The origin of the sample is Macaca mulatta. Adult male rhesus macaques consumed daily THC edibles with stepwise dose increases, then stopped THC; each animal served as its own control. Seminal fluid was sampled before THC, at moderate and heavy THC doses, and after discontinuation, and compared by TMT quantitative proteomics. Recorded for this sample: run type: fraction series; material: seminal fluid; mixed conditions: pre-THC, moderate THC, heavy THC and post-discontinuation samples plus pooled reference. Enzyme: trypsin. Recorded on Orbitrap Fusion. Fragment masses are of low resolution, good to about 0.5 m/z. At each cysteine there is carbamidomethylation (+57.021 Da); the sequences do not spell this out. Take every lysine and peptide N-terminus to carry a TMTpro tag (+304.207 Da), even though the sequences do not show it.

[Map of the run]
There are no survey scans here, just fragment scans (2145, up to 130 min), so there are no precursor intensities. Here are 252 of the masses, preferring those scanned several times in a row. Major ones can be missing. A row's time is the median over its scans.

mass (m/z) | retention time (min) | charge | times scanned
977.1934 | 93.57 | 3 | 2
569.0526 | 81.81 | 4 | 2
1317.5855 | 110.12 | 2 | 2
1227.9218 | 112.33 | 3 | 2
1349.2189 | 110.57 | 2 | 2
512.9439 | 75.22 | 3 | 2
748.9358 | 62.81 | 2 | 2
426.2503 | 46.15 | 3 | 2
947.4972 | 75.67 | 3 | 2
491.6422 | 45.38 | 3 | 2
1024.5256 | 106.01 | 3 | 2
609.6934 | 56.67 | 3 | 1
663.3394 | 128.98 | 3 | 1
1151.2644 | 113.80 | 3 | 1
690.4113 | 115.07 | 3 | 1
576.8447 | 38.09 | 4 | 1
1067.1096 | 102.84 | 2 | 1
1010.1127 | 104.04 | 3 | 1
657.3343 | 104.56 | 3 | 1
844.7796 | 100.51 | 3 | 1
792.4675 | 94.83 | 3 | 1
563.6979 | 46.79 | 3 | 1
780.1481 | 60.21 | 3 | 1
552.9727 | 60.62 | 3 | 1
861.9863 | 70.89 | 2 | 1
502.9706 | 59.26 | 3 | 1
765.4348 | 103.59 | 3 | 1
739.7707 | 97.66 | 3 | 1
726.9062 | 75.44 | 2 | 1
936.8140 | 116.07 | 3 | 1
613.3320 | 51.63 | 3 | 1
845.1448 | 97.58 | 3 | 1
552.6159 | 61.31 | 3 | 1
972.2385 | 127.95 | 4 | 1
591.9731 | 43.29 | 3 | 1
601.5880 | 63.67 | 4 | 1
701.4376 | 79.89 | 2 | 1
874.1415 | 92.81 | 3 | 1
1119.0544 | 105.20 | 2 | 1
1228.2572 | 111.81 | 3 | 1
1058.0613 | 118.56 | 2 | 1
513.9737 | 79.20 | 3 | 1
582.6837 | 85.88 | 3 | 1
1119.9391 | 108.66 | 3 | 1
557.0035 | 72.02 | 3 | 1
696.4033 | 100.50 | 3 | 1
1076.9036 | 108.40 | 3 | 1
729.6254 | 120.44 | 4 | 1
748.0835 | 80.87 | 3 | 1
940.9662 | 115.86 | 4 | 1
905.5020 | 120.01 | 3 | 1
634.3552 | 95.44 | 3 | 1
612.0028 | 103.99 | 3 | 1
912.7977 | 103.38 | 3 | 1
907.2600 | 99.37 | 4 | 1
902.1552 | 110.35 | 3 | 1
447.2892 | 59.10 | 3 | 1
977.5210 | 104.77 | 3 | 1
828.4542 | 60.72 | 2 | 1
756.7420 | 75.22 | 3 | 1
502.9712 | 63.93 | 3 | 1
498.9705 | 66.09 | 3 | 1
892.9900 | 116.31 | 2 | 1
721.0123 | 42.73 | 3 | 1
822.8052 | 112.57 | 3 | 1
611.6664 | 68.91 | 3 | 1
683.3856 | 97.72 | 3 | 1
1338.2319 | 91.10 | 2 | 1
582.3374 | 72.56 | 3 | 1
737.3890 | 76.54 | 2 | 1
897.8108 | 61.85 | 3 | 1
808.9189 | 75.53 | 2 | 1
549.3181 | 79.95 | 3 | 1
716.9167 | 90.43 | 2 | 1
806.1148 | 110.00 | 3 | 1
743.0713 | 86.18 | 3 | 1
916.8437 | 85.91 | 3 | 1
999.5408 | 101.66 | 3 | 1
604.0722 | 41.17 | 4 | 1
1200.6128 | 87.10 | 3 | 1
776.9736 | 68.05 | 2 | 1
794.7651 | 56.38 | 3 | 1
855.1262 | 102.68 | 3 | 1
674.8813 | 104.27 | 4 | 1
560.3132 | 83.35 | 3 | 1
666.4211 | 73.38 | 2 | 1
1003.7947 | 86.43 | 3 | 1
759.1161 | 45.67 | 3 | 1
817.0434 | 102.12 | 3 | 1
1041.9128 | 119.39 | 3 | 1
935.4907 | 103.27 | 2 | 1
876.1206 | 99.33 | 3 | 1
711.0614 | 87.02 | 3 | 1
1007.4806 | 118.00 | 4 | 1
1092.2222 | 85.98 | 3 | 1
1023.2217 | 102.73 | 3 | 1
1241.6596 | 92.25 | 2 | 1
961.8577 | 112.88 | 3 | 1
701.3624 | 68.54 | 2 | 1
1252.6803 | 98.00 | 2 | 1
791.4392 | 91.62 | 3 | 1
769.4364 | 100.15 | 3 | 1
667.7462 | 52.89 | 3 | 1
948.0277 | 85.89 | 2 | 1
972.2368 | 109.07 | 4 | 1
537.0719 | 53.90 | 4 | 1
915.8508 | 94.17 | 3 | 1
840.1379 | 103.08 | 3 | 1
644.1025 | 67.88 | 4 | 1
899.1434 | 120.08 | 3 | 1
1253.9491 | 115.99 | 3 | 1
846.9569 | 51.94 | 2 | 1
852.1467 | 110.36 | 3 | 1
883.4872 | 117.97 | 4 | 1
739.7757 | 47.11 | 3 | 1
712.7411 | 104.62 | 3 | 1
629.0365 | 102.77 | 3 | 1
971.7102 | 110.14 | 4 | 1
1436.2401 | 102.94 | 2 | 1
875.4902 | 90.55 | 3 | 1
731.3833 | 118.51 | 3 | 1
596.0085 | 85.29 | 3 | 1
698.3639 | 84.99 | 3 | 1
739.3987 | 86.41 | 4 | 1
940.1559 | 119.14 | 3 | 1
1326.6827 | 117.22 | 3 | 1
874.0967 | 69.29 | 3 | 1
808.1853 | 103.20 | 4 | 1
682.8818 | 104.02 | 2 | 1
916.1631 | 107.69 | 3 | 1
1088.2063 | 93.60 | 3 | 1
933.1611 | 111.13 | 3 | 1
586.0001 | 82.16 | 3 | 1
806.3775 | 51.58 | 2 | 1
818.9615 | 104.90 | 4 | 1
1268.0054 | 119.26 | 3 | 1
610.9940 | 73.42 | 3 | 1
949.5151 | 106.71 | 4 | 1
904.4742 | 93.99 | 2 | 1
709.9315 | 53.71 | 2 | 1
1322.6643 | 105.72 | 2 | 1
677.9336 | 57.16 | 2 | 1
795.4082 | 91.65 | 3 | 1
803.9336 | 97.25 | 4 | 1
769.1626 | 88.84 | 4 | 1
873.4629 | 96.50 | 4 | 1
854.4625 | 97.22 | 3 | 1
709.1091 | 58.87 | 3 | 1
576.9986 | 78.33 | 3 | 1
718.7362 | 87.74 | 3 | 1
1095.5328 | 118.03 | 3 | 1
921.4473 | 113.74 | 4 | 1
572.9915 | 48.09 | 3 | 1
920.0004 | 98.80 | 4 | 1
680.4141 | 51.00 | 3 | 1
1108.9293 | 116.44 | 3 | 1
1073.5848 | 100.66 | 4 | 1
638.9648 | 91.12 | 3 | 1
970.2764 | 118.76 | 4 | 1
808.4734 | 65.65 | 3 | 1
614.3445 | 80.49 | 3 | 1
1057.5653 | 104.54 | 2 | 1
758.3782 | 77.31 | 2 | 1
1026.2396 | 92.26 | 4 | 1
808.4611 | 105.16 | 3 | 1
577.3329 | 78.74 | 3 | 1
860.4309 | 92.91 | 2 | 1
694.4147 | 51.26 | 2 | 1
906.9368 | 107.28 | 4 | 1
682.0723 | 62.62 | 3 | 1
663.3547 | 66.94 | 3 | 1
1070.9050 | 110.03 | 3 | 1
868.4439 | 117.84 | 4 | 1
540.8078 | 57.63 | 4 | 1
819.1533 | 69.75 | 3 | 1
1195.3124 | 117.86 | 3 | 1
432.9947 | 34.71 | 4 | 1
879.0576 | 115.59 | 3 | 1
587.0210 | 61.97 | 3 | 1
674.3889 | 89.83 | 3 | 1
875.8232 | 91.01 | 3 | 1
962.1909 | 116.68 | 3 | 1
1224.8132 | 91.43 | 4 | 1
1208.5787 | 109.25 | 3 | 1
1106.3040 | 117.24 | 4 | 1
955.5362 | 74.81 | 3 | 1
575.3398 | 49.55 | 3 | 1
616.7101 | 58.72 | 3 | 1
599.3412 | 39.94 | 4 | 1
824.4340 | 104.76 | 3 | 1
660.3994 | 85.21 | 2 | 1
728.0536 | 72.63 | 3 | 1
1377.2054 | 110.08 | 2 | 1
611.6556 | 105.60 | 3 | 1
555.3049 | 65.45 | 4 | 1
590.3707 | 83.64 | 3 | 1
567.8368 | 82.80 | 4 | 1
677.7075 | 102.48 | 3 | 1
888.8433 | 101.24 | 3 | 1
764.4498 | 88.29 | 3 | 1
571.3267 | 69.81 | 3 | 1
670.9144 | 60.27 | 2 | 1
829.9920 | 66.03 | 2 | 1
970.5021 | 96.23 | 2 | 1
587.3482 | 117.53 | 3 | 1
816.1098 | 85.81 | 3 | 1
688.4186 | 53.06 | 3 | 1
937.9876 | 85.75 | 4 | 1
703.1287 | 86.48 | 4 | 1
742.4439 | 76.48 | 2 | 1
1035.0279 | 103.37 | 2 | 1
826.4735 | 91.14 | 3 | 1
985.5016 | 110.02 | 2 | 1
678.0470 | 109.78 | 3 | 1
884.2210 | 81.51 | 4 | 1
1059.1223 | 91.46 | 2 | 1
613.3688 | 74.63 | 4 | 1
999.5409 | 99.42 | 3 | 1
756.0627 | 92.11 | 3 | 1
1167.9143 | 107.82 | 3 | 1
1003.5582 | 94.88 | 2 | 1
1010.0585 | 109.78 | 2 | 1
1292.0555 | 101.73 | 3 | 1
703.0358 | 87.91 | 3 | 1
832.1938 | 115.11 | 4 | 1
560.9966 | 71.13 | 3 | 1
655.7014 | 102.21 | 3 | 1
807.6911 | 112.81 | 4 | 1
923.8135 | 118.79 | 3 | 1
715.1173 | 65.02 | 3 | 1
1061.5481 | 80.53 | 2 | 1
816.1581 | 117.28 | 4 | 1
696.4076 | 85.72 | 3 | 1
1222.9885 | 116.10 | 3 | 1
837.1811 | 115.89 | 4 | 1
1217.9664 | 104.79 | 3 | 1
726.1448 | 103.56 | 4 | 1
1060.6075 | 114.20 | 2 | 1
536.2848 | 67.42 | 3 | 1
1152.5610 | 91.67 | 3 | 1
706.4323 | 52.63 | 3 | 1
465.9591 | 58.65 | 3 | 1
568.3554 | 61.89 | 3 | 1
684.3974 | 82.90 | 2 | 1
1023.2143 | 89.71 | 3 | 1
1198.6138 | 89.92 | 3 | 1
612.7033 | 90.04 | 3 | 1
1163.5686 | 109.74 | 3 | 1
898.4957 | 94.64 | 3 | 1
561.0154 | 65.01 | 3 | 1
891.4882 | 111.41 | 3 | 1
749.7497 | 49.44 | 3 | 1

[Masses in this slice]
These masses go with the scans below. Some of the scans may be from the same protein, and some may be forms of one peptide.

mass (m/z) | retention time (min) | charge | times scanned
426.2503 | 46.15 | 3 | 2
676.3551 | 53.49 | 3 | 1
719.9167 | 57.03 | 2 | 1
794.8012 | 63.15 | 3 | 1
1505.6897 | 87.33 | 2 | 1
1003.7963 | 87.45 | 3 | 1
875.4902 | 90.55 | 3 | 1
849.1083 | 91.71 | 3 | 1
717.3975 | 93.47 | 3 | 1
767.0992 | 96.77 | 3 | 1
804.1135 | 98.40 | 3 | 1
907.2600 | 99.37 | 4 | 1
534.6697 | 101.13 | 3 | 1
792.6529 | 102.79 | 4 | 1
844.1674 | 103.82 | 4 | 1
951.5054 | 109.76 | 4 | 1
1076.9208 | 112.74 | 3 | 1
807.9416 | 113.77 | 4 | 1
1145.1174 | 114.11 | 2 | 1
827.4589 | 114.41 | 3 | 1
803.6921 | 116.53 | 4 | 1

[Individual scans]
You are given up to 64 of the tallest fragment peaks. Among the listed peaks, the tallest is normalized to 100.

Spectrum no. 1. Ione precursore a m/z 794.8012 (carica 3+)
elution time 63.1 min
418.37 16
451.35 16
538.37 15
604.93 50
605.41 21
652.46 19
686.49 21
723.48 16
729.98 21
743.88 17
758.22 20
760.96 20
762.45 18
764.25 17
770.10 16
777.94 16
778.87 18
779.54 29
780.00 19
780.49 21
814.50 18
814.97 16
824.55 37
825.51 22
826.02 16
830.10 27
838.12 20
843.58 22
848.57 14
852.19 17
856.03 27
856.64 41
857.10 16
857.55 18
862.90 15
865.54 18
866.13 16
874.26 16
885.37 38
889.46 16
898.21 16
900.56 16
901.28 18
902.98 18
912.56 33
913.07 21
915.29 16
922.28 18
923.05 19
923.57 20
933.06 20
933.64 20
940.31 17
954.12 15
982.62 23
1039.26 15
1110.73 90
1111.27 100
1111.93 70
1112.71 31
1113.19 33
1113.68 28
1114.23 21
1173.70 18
Top candidate: IVSGKDYSVTANSK with an M+1 precursor - 0.99
Source protein: L-lactate dehydrogenase (LDHA, F6R1N2)
Annotated peaks: 418.37 = b1, 451.35 = y1, 538.37 = y2, 604.93 = b6++, 652.46 = y3, 686.49 = b7++, 723.48 = y4, 729.98 = b8++, 779.54 = b9++, 824.55 = y5, 825.51 = y5 M+1, 830.10 = b10++, 856.64 = b11-H2O++, 865.54 = b11++, 889.46 = y11++, 923.57 = y6, 933.06 = y12++, 982.62 = y13++, 1173.70 = y8

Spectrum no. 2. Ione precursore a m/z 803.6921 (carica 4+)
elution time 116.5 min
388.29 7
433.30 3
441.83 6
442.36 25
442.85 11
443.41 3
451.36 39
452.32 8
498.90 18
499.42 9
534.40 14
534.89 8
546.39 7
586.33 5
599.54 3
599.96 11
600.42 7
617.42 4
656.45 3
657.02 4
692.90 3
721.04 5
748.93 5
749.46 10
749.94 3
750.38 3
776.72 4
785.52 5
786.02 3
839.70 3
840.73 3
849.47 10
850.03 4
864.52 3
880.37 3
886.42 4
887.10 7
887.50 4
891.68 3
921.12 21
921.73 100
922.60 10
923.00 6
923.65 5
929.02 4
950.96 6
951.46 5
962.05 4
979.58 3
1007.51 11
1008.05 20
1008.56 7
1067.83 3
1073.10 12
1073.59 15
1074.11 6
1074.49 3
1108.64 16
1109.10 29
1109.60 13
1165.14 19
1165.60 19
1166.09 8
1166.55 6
Top candidate: SDLEMQYETLQEELMALKK - 0.99
Source protein: Keratin, type I cytoskeletal 9 (KRT9, P35527, Homo sapiens) (or a close relative), a common contaminant
Annotated peaks: 442.36 = y2++, 451.36 = y1, 452.32 = y1 M+1, 498.90 = y3++, 534.40 = y4++, 599.96 = y5++, 749.46 = b4, 849.47 = y9++, 880.37 = b5, 1007.51 = b14++, 1067.83 = y4, 1073.10 = b15++, 1108.64 = b16++, 1165.14 = b17++

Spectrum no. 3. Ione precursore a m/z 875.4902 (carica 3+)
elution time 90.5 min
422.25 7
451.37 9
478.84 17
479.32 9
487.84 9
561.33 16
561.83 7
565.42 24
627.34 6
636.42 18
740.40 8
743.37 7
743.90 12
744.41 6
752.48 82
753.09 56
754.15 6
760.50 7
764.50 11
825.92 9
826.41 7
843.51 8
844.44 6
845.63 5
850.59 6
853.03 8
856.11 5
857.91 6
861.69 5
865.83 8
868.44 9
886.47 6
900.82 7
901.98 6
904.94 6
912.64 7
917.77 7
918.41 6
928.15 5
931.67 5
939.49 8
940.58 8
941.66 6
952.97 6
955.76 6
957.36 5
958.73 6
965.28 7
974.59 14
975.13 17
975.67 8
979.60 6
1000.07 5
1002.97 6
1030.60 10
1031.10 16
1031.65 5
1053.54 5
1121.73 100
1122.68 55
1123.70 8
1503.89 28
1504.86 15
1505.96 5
Top candidate: ATPSVTLFPPSSEELQANK - 0.55 or ASPTVTLFPPSSEELQANK - 0.35
Different peptides fit this precursor.
Annotated peaks, assuming the first: 451.37 = y1, 487.84 = b7++, 561.33 = b8++, 565.42 = y2, 636.42 = y3, 752.48 = y11++, 760.50 = b5, 764.50 = y4, 825.92 = y12++, 843.51 = b6-H2O, 861.69 = b6, 974.59 = b7, 1030.60 = b17++, 1121.73 = b8, 1122.68 = b8 M+1, 1503.89 = y11, 1504.86 = y11 M+1

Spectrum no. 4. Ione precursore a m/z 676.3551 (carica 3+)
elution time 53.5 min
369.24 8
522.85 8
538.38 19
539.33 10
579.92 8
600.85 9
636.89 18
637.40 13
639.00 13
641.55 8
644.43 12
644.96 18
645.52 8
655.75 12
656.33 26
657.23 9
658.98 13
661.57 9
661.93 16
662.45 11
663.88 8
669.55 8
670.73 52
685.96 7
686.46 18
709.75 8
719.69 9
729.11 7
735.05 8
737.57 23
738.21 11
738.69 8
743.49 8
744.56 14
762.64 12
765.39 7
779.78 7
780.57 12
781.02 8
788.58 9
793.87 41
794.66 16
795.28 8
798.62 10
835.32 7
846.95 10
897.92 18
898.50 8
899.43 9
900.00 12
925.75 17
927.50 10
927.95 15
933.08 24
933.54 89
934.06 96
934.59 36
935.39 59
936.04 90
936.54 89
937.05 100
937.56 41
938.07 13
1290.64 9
Top candidate: KCFNNVTGYCR - 0.99
Source protein: Beta-defensin (EGK_02552, A0A8J8XVF9)
Annotated peaks: 369.24 = b1++ or y6-H2O++, 522.85 = b3++, 579.92 = b4++, 636.89 = b5++ or y10-H2O++, 656.33 = y5, 657.23 = y5 M+1, 670.73 = p-H2O+++, 686.46 = b6++, 737.57 = b1, 765.39 = b8++, 846.95 = b9++, 1290.64 = y10

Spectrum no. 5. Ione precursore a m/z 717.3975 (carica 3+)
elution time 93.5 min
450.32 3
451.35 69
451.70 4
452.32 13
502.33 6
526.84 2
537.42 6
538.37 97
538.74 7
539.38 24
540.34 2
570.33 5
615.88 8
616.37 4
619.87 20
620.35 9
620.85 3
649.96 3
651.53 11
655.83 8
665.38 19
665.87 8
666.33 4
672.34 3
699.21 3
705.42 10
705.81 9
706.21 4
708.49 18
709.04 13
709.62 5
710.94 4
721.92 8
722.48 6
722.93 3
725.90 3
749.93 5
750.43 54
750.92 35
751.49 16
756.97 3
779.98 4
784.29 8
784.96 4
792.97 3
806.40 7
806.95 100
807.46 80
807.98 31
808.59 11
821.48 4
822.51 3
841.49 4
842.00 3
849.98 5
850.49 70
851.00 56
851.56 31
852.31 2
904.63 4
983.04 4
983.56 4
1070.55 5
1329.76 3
Top candidate: FTTDDSVCVLGISK - 0.99
Source protein: ATP-dependent 6-phosphofructokinase (PFKP, H9FVT1)
Annotated peaks: 451.35 = y1, 526.84 = b7-H2O++, 538.37 = y2, 615.88 = b8++, 651.53 = y3, 665.38 = b9++, 708.49 = y4, 721.92 = b10++, 750.43 = b11++, 806.95 = b12++, 821.48 = y5, 822.51 = y5 M+1, 849.98 = y13++, 1070.55 = b7, 1329.76 = b9

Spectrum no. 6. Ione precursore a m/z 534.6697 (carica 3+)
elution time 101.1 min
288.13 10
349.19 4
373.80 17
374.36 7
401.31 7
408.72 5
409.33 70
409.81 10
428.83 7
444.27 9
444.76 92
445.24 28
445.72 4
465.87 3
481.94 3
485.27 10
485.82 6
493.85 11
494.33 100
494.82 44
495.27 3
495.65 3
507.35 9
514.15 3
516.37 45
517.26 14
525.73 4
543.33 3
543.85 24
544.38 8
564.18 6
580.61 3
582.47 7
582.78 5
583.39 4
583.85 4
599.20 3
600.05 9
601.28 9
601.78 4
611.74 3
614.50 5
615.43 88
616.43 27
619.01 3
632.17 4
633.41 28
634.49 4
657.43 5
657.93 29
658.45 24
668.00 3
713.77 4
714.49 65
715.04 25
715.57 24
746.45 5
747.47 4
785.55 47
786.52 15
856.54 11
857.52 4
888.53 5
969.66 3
Top candidate: TVQIAAVVDIIR - 0.99
Source protein: Prolactin-inducible protein homolog (PIP, A0A5F7ZLR3)
Annotated peaks: 288.13 = y2, 373.80 = b4++, 401.31 = y3, 409.33 = b5++, 428.83 = y8++, 444.76 = b6++, 485.27 = y9++ or b7-H2O++, 494.33 = b7++, 516.37 = y4, 517.26 = y4 M+1, 543.85 = b8++, 601.28 = b9++, 615.43 = y5, 633.41 = b3, 634.49 = b3 M+1, 657.93 = b10++, 714.49 = y6 or b11++, 746.45 = b4, 785.55 = y7, 786.52 = y7 M+1, 856.54 = y8, 857.52 = y8 M+1, 888.53 = b6

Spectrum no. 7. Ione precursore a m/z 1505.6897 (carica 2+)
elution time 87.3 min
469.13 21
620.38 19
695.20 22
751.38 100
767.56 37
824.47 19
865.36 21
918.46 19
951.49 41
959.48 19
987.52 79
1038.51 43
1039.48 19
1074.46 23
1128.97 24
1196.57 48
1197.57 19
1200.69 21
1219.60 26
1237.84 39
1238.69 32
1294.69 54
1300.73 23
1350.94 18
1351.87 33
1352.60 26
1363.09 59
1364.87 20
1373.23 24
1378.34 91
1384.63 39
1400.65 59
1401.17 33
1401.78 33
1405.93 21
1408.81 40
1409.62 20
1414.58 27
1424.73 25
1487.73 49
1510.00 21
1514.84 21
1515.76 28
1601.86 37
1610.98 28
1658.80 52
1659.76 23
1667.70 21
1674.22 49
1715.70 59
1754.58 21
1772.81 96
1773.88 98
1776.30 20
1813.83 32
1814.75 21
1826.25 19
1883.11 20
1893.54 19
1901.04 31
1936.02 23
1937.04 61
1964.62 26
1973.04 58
Top candidate: GGGGSFGYSYGGGSGGGFSASSLGGGFGGGSR with an M+1 precursor - 0.85
Source protein: Keratin, type I cytoskeletal 9 (KRT9, P35527, Homo sapiens) (or a close relative), a common contaminant
Annotated peaks: 620.38 = b5, 751.38 = y9, 767.56 = b6, 824.47 = b7, 951.49 = y11, 959.48 = a8, 987.52 = b8, 1038.51 = y12, 1039.48 = y12 M+1, 1074.46 = b9, 1196.57 = y14, 1197.57 = y14 M+1, 1219.60 = b10-H2O, 1294.69 = b11, 1400.65 = y16, 1408.81 = b13, 1409.62 = b13 M+1, 1514.84 = y18, 1601.86 = y19, 1658.80 = y20, 1659.76 = y20 M+1, 1715.70 = y21, 1772.81 = y22, 1773.88 = y22 M+1, 1813.83 = b18, 1814.75 = b18 M+1, 1936.02 = y23

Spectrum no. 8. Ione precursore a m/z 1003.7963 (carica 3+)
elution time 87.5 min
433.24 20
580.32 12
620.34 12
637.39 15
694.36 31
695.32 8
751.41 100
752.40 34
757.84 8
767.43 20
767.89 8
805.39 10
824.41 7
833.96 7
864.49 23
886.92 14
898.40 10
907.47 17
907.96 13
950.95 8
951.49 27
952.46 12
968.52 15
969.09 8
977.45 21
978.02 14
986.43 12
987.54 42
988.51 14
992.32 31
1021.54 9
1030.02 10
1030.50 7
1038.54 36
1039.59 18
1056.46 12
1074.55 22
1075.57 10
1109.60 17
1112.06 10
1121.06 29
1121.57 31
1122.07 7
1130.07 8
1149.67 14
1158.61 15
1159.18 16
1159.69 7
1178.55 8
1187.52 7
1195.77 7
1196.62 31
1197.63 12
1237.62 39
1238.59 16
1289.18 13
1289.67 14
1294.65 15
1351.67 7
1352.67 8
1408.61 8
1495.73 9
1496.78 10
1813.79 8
Top candidate: GGGGSFGYSYGGGSGGGFSASSLGGGFGGGSR - 0.99
Source protein: Keratin, type I cytoskeletal 9 (KRT9, P35527, Homo sapiens) (or a close relative), a common contaminant
Annotated peaks: 433.24 = y5, 580.32 = y6, 620.34 = b5, 637.39 = y7, 694.36 = y8, 695.32 = y8 M+1, 751.41 = y9, 752.40 = y9 M+1, 757.84 = y18++, 767.43 = b6, 805.39 = b16++, 824.41 = b7, 833.96 = b17++, 864.49 = y10, 886.92 = y22++, 898.40 = b18-H2O++, 907.47 = b18++, 950.95 = b19++, 951.49 = y11, 952.46 = y11 M+1, 968.52 = y23++, 977.45 = b20-H2O++, 986.43 = b20++, 987.54 = b8, 988.51 = b8 M+1, 1030.02 = b21++, 1038.54 = y12, 1039.59 = y12 M+1, 1056.46 = b9-H2O, 1074.55 = b9, 1075.57 = b9 M+1, 1109.60 = y13, 1121.06 = b23-H2O++, 1130.07 = b23++, 1149.67 = b24-H2O++, 1158.61 = b24++, 1195.77 = y27++, 1196.62 = y14, 1197.63 = y14 M+1, 1237.62 = b10, 1238.59 = b10 M+1, 1289.18 = b27++, 1294.65 = b11, 1351.67 = b12, 1408.61 = b13, 1495.73 = b14, 1496.78 = y18-H2O, 1813.79 = b18

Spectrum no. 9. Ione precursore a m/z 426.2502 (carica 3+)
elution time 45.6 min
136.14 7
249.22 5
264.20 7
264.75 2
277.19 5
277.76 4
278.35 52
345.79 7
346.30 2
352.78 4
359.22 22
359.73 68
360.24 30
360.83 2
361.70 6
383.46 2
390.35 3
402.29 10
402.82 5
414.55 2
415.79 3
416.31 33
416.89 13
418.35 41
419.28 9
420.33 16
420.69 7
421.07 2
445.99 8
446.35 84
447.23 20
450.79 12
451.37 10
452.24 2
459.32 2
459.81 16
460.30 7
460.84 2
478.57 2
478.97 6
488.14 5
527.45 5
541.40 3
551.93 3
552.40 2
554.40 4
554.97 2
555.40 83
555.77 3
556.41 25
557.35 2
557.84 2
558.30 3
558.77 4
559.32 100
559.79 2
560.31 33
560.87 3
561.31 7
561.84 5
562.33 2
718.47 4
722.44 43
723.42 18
Top candidate: LHYLSPSR - 0.99
Source protein: Epididymal protein 3B (EDDM3B, F7G6N7)
Annotated peaks: 136.14 = Y immonium, 278.35 = b2++, 359.22 = y3, 359.73 = b3++, 361.70 = y6++, 390.35 = a1, 416.31 = b4++, 418.35 = b1, 419.28 = b1 M+1, 420.33 = p-H2O+++, 446.35 = y4, 447.23 = y4 M+1, 450.79 = b5-H2O++, 459.81 = b5++, 527.45 = a2, 551.93 = b7++, 555.40 = b2, 559.32 = y5, 718.47 = b3, 722.44 = y6, 723.42 = y6 M+1

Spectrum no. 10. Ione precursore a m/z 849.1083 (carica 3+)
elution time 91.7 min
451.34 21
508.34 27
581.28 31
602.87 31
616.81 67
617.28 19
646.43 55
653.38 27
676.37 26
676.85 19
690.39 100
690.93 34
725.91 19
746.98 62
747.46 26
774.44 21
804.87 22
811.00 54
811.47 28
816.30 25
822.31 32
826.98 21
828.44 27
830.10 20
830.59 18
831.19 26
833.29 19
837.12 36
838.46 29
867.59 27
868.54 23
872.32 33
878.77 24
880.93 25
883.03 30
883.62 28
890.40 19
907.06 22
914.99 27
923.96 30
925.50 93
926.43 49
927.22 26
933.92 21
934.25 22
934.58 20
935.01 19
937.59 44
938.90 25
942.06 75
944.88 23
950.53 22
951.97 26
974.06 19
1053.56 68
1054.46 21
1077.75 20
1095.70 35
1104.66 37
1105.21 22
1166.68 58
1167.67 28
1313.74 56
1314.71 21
Top candidate: LIDQYGTHFLQSGSLGGEYR - 0.99
Source protein: Complement component C7 (C7, A0A1D5Q0A8)
Annotated peaks: 581.28 = y5, 616.81 = b8++, 646.43 = b3, 676.37 = y6-H2O, 690.39 = b9++, 725.91 = y13++, 746.98 = b10++, 774.44 = b4, 804.87 = y15++, 811.00 = b11++, 838.46 = y8, 883.03 = b13++, 925.50 = y9, 926.43 = y9 M+1, 937.59 = b5, 950.53 = y17++, 974.06 = b15-H2O++, 1053.56 = y10, 1054.46 = y10 M+1, 1095.70 = b7, 1104.66 = b18++, 1166.68 = y11, 1167.67 = y11 M+1, 1313.74 = y12, 1314.71 = y12 M+1

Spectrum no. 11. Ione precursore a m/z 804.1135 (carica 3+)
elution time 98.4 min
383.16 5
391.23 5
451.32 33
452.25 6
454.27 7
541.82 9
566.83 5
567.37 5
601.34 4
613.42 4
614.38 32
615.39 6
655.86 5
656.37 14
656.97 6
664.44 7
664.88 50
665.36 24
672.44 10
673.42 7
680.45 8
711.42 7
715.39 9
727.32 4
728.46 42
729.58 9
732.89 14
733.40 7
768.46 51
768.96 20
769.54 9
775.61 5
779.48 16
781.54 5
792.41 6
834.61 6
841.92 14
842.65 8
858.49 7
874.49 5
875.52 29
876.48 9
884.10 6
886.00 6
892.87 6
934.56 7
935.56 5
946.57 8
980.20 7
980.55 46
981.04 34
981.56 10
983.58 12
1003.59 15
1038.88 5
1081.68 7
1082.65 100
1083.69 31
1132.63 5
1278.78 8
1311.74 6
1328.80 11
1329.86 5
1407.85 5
Top candidate: VYLTSDVPVEGAFNYK - 0.99
Source protein: Prolactin-inducible protein homolog (PIP, A0A5F7ZLR3)
Annotated peaks: 451.32 = y1, 452.25 = y1 M+1, 541.82 = b7++, 566.83 = y7++, 567.37 = b2, 614.38 = y2, 615.39 = y2 M+1, 655.86 = y9-H2O++, 664.88 = y9++, 680.45 = b3, 711.42 = y3-NH3, 728.46 = y3, 729.58 = y3 M+1, 732.89 = b11++, 768.46 = b12++, 781.54 = b4, 841.92 = b13++, 858.49 = y4-NH3, 875.52 = y4, 876.48 = y4 M+1, 946.57 = y5, 980.55 = b15++, 983.58 = b6, 1003.59 = y6, 1082.65 = b7, 1083.69 = b7 M+1, 1132.63 = y7, 1278.78 = b9, 1311.74 = y9-NH3, 1328.80 = y9, 1329.86 = y9 M+1, 1407.85 = b10

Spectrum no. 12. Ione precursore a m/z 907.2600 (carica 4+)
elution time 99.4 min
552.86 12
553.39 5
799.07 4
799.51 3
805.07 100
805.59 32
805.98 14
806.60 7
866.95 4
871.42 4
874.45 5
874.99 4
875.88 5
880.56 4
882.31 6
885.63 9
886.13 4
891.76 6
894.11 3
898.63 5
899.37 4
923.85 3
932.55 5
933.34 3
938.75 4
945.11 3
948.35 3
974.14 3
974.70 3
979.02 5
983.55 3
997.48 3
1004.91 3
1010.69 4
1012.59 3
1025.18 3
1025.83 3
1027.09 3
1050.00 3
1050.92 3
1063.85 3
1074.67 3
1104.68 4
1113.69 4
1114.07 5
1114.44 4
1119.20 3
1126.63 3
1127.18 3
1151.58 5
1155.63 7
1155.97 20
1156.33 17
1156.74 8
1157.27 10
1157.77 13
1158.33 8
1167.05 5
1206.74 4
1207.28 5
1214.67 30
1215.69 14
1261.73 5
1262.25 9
Top candidate: TATESFASDPILYRPVAVALDTKGPEIR - 0.80
Source protein: Pyruvate kinase (PKM2, I0FSN6), if the peptide is right
Annotated peaks: 552.86 = y7++, 805.07 = y19+++, 885.63 = y14++, 1012.59 = b7, 1104.68 = y7, 1206.74 = y19++, 1214.67 = b9, 1215.69 = b9 M+1

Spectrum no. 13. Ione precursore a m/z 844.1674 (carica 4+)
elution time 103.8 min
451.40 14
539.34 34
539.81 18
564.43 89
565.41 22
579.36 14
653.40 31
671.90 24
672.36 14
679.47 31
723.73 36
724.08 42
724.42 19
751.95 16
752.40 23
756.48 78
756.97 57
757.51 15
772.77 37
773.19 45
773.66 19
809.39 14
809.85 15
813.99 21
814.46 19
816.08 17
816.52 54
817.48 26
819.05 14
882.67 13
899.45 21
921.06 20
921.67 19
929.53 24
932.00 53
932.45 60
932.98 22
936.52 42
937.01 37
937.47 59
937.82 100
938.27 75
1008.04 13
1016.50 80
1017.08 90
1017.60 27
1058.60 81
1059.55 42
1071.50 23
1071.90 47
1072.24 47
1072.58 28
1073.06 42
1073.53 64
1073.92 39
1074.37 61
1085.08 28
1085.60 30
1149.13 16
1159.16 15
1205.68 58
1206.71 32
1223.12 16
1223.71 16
Top candidate: SFNYIEFHCNMDGYVDRIEDLK - 0.99
Source protein: Epididymal protein 3B (EDDM3B, F7G6N7)
Annotated peaks: 451.40 = y1, 539.34 = b2, 564.43 = y2, 565.41 = y2 M+1, 653.40 = b3, 671.90 = b8++, 679.47 = y3, 724.08 = y15+++, 751.95 = b9++, 813.99 = y11++, 816.08 = y17+++, 816.52 = b4, 817.48 = b4 M+1, 899.45 = b19+++, 921.67 = y5, 929.53 = b5, 932.00 = b12++, 936.52 = y13++, 937.82 = b20+++, 1016.50 = y14++, 1058.60 = b6, 1059.55 = b6 M+1, 1085.08 = y15++, 1149.13 = b16++, 1205.68 = b7, 1206.71 = b7 M+1, 1223.12 = y17++

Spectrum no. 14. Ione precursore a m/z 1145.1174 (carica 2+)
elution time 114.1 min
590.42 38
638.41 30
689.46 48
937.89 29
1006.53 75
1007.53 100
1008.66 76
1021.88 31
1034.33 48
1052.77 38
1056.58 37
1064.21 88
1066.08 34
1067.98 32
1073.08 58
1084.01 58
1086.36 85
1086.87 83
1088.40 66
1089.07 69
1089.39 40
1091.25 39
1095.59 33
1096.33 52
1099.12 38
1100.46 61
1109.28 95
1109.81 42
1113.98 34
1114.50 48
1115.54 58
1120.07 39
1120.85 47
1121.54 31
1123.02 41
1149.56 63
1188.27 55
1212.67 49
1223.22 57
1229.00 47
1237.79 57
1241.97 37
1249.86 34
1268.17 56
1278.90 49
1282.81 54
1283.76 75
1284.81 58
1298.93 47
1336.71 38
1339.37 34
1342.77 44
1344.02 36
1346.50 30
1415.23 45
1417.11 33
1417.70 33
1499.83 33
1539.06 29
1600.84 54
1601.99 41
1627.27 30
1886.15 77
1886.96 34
Top candidate: none found

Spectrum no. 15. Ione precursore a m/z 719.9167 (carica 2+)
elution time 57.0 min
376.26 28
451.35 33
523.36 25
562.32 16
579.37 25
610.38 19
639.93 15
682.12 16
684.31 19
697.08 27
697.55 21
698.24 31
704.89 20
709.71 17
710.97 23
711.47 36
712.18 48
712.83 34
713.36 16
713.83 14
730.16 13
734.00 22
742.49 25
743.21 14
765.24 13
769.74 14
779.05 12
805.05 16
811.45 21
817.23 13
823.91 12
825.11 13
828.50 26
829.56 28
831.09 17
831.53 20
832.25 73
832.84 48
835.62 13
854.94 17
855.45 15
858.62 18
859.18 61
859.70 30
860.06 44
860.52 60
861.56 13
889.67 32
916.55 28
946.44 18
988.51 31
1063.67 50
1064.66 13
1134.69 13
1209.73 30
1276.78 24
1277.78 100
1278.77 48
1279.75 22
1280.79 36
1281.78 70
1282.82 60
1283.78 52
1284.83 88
Top candidate: AFSSYQK - 0.99
Source protein: Afamin (AFM, A0A5F7ZHW4)
Annotated peaks: 376.26 = b1, 451.35 = y1, 523.36 = b2, 579.37 = y2, 610.38 = b3, 697.55 = b4, 710.97 = p-H2O++, 742.49 = y3, 811.45 = y4-H2O, 829.56 = y4, 860.52 = b5, 861.56 = b5 M+1, 916.55 = y5, 988.51 = b6, 1063.67 = y6, 1064.66 = y6 M+1

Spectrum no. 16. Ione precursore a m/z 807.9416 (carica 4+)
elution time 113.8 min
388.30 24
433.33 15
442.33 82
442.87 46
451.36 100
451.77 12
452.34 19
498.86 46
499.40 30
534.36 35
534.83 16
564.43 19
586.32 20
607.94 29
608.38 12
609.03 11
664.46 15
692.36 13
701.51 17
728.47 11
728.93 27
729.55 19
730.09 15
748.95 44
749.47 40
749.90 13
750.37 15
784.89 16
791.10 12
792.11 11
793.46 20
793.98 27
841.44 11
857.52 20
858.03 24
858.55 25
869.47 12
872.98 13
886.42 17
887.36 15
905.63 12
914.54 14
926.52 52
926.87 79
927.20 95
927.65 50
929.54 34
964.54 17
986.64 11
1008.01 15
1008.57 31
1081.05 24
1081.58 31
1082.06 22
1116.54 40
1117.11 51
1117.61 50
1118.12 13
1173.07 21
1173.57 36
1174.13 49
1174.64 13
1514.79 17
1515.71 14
Top candidate: SDLEMQYETLQEELM[Oxidation]ALKK with an M+1 precursor - 0.90
Source protein: Keratin, type I cytoskeletal 9 (KRT9, P35527, Homo sapiens) (or a close relative), a common contaminant
Annotated peaks: 433.33 = y1-H2O, 442.33 = y2++, 451.36 = y1, 498.86 = y3++, 534.36 = y4++, 607.94 = y5++, 664.46 = y6++, 692.36 = b9-H2O++, 701.51 = b9++, 748.95 = b10-H2O++, 749.47 = b4, 857.52 = y9++, 886.42 = b12++, 914.54 = y10++, 964.54 = y11++, 1008.57 = b6, 1081.05 = b15++, 1116.54 = b16++, 1173.07 = b17++, 1514.79 = b10, 1515.71 = b10 M+1

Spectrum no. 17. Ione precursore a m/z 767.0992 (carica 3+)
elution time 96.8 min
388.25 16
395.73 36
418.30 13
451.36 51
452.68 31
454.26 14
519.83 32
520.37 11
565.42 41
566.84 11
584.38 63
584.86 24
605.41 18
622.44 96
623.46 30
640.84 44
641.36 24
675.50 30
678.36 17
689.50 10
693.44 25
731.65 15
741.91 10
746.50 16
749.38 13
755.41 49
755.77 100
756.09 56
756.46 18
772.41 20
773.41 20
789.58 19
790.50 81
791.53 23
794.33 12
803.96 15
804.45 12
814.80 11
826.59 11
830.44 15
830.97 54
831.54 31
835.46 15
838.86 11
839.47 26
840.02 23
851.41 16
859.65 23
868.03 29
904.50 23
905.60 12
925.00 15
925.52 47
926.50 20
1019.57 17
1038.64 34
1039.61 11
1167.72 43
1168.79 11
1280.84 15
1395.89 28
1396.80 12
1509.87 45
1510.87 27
Top candidate: ISGLSYLELDNPAGNK - 0.99
Source protein: Complement component C7 (C7, A0A1D5Q0A8)
Annotated peaks: 395.73 = y5++, 418.30 = b1, 451.36 = y1, 519.83 = b7++, 565.42 = y2, 566.84 = y8++, 584.38 = b8++, 605.41 = y3-NH3, 622.44 = y3, 623.46 = y3 M+1, 640.84 = b9++, 675.50 = b4, 689.50 = b10-H2O++, 693.44 = y4, 746.50 = b11-H2O++, 755.77 = b11++, 790.50 = y5, 791.53 = y5 M+1, 803.96 = b12++ or y12-H2O++, 839.47 = b13++, 868.03 = b14++, 904.50 = y6, 905.60 = y6 M+1, 925.00 = b15++, 1019.57 = y7, 1038.64 = b7, 1039.61 = b7 M+1, 1167.72 = b8, 1168.79 = b8 M+1, 1280.84 = b9, 1395.89 = b10, 1396.80 = b10 M+1, 1509.87 = b11, 1510.87 = b11 M+1

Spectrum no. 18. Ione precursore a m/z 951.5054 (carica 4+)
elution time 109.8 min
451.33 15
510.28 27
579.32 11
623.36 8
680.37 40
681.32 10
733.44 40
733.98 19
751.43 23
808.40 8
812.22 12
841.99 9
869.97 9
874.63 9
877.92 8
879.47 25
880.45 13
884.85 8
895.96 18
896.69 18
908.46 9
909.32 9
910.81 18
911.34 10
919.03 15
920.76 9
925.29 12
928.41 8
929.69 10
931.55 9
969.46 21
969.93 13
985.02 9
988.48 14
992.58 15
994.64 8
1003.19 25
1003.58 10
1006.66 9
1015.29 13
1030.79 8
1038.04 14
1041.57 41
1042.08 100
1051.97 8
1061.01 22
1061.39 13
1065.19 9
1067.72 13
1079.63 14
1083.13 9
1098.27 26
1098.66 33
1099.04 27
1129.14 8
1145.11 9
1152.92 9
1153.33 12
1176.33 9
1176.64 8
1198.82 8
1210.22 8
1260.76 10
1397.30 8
Top candidate: no reliable match

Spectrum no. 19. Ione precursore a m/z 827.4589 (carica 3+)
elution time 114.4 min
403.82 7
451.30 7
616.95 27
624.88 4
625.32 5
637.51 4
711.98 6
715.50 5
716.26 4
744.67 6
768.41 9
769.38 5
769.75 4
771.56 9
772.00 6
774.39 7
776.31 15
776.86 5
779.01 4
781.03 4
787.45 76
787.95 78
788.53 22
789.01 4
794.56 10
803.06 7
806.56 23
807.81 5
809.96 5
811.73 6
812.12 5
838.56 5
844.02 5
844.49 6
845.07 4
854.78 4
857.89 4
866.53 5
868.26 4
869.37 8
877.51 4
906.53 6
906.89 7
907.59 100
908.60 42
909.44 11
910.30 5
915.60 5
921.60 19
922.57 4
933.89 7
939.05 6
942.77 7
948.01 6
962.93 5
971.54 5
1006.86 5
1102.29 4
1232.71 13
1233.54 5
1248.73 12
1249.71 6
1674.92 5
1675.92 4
Top candidate: ADVGFLPPFPTLDPEEK - 0.90
Source protein: Afamin (AFM, A0A5F7ZHW4)
Annotated peaks: 403.82 = y4++, 451.30 = y1, 616.95 = y8++, 624.88 = b9++, 771.56 = b12-H2O++, 787.45 = y11++, 794.56 = b5, 806.56 = y4, 844.02 = y12++, 877.51 = b14-H2O++, 907.59 = b6, 908.60 = b6 M+1, 921.60 = y5, 922.57 = y5 M+1, 1232.71 = y8, 1233.54 = y8 M+1, 1248.73 = b9, 1249.71 = b9 M+1, 1674.92 = b13, 1675.92 = b13 M+1

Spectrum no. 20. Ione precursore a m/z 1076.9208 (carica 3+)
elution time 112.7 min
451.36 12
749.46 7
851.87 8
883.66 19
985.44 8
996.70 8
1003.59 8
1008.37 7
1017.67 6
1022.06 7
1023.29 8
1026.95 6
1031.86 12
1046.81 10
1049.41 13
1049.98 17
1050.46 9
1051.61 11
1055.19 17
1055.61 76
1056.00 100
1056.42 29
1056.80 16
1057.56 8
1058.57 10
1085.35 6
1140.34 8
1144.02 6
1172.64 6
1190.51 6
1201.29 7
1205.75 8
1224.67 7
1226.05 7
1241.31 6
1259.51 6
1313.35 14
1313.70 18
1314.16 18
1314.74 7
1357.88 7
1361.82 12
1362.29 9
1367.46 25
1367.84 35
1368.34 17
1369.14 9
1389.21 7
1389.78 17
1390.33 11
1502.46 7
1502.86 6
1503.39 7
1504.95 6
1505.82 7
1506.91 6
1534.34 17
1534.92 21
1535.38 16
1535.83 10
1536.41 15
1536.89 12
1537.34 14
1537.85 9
Top candidate: SDLEMQYETLQEELM[Oxidation]ALKK with an M+1 precursor - 0.40
Source protein: Keratin, type I cytoskeletal 9 (KRT9, P35527, Homo sapiens) (or a close relative), a common contaminant, if the peptide is right
Annotated peaks: 451.36 = y1, 749.46 = b4, 883.66 = y2, 996.70 = y3, 1008.37 = b6, 1389.21 = b18++

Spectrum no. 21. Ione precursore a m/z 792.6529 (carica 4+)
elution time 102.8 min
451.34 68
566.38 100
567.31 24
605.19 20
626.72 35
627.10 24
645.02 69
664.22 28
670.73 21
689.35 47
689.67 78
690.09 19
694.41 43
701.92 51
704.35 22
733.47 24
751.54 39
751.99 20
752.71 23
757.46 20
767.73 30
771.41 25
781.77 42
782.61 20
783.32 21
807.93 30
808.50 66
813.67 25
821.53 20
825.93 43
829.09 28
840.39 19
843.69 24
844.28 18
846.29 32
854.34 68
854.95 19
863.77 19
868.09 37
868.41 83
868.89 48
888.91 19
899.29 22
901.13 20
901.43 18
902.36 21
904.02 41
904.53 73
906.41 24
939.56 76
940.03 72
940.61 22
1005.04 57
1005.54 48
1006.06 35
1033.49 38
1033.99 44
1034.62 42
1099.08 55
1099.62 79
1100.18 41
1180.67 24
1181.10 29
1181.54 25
Top candidate: VTYLVHNFEEGGGVAMGMYNQDK - 0.99
Source protein: Isocitrate dehydrogenase [NADP] (IDH1, F7GN57)
Annotated peaks: 451.34 = y1, 566.38 = y2, 567.31 = y2 M+1, 694.41 = y3, 704.35 = b9++, 808.50 = y4, 825.93 = b12++, 854.34 = b13++, 904.02 = b14++, 939.56 = b15++, 1005.04 = b16++, 1033.99 = b17++, 1099.08 = b18++, 1180.67 = b19++

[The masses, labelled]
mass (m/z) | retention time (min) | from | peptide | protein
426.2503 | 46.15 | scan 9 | LHYLSPSR | EDDM3B
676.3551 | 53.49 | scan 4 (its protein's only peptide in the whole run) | KCFNNVTGYCR | Beta-defensin (A0A8J8XVF9) (rests on one peptide)
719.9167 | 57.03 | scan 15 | AFSSYQK | AFM
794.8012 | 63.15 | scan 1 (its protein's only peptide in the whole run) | IVSGKDYSVTANSK with an M+1 precursor | LDHA (rests on one peptide)
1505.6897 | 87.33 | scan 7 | GGGGSFGYSYGGGSGGGFSASSLGGGFGGGSR with an M+1 precursor | KRT9 of Homo sapiens (or a close relative), a contaminant
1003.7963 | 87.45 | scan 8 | GGGGSFGYSYGGGSGGGFSASSLGGGFGGGSR | KRT9 of Homo sapiens (or a close relative), a contaminant
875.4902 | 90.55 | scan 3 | ATPSVTLFPPSSEELQANK (uncertain) | -
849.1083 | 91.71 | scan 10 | LIDQYGTHFLQSGSLGGEYR | Complement component C7 (A0A1D5Q0A8)
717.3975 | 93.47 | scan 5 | FTTDDSVCVLGISK | PFKP
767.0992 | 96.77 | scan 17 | ISGLSYLELDNPAGNK | Complement component C7 (A0A1D5Q0A8)
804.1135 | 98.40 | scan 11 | VYLTSDVPVEGAFNYK | PIP
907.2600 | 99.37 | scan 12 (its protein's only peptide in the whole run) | TATESFASDPILYRPVAVALDTKGPEIR (uncertain) | PKM2, if the peptide is right (rests on one peptide)
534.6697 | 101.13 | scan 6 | TVQIAAVVDIIR | PIP
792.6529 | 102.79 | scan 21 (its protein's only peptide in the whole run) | VTYLVHNFEEGGGVAMGMYNQDK | IDH1 (rests on one peptide)
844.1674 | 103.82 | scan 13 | SFNYIEFHCNMDGYVDRIEDLK | EDDM3B
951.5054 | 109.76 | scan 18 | unassigned | -
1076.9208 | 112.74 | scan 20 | SDLEMQYETLQEELM[Oxidation]ALKK with an M+1 precursor (only a guess) | KRT9 of Homo sapiens (or a close relative), a contaminant, if the peptide is right
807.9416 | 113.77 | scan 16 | SDLEMQYETLQEELM[Oxidation]ALKK with an M+1 precursor | KRT9 of Homo sapiens (or a close relative), a contaminant
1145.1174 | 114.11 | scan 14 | unassigned | -
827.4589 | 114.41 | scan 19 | ADVGFLPPFPTLDPEEK | AFM
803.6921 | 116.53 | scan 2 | SDLEMQYETLQEELMALKK | KRT9 of Homo sapiens (or a close relative), a contaminant

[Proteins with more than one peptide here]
- Scans 2, 7, 8 and 16: 2 peptides of Keratin, type I cytoskeletal 9 (KRT9, P35527, Homo sapiens), a common contaminant. These scans cover residues 64-95 and 272-290 of its 623 residues. Scan 20 may belong here too.
- Scans 6 and 11: 2 peptides of Prolactin-inducible protein homolog (PIP, A0A5F7ZLR3). These scans cover residues 70-85 and 107-118 of its 145 residues.
- Scans 9 and 13: 2 peptides of Epididymal protein 3B (EDDM3B, F7G6N7). These scans cover residues 36-43 and 119-140 of its 147 residues.
- Scans 10 and 17: 2 peptides of Complement component C7 (C7, A0A1D5Q0A8). These scans cover residues 307-326 and 397-412 of its 855 residues.
- Scans 15 and 19: 2 peptides of Afamin (AFM, A0A5F7ZHW4). These scans cover residues 131-147 and 215-221 of its 607 residues.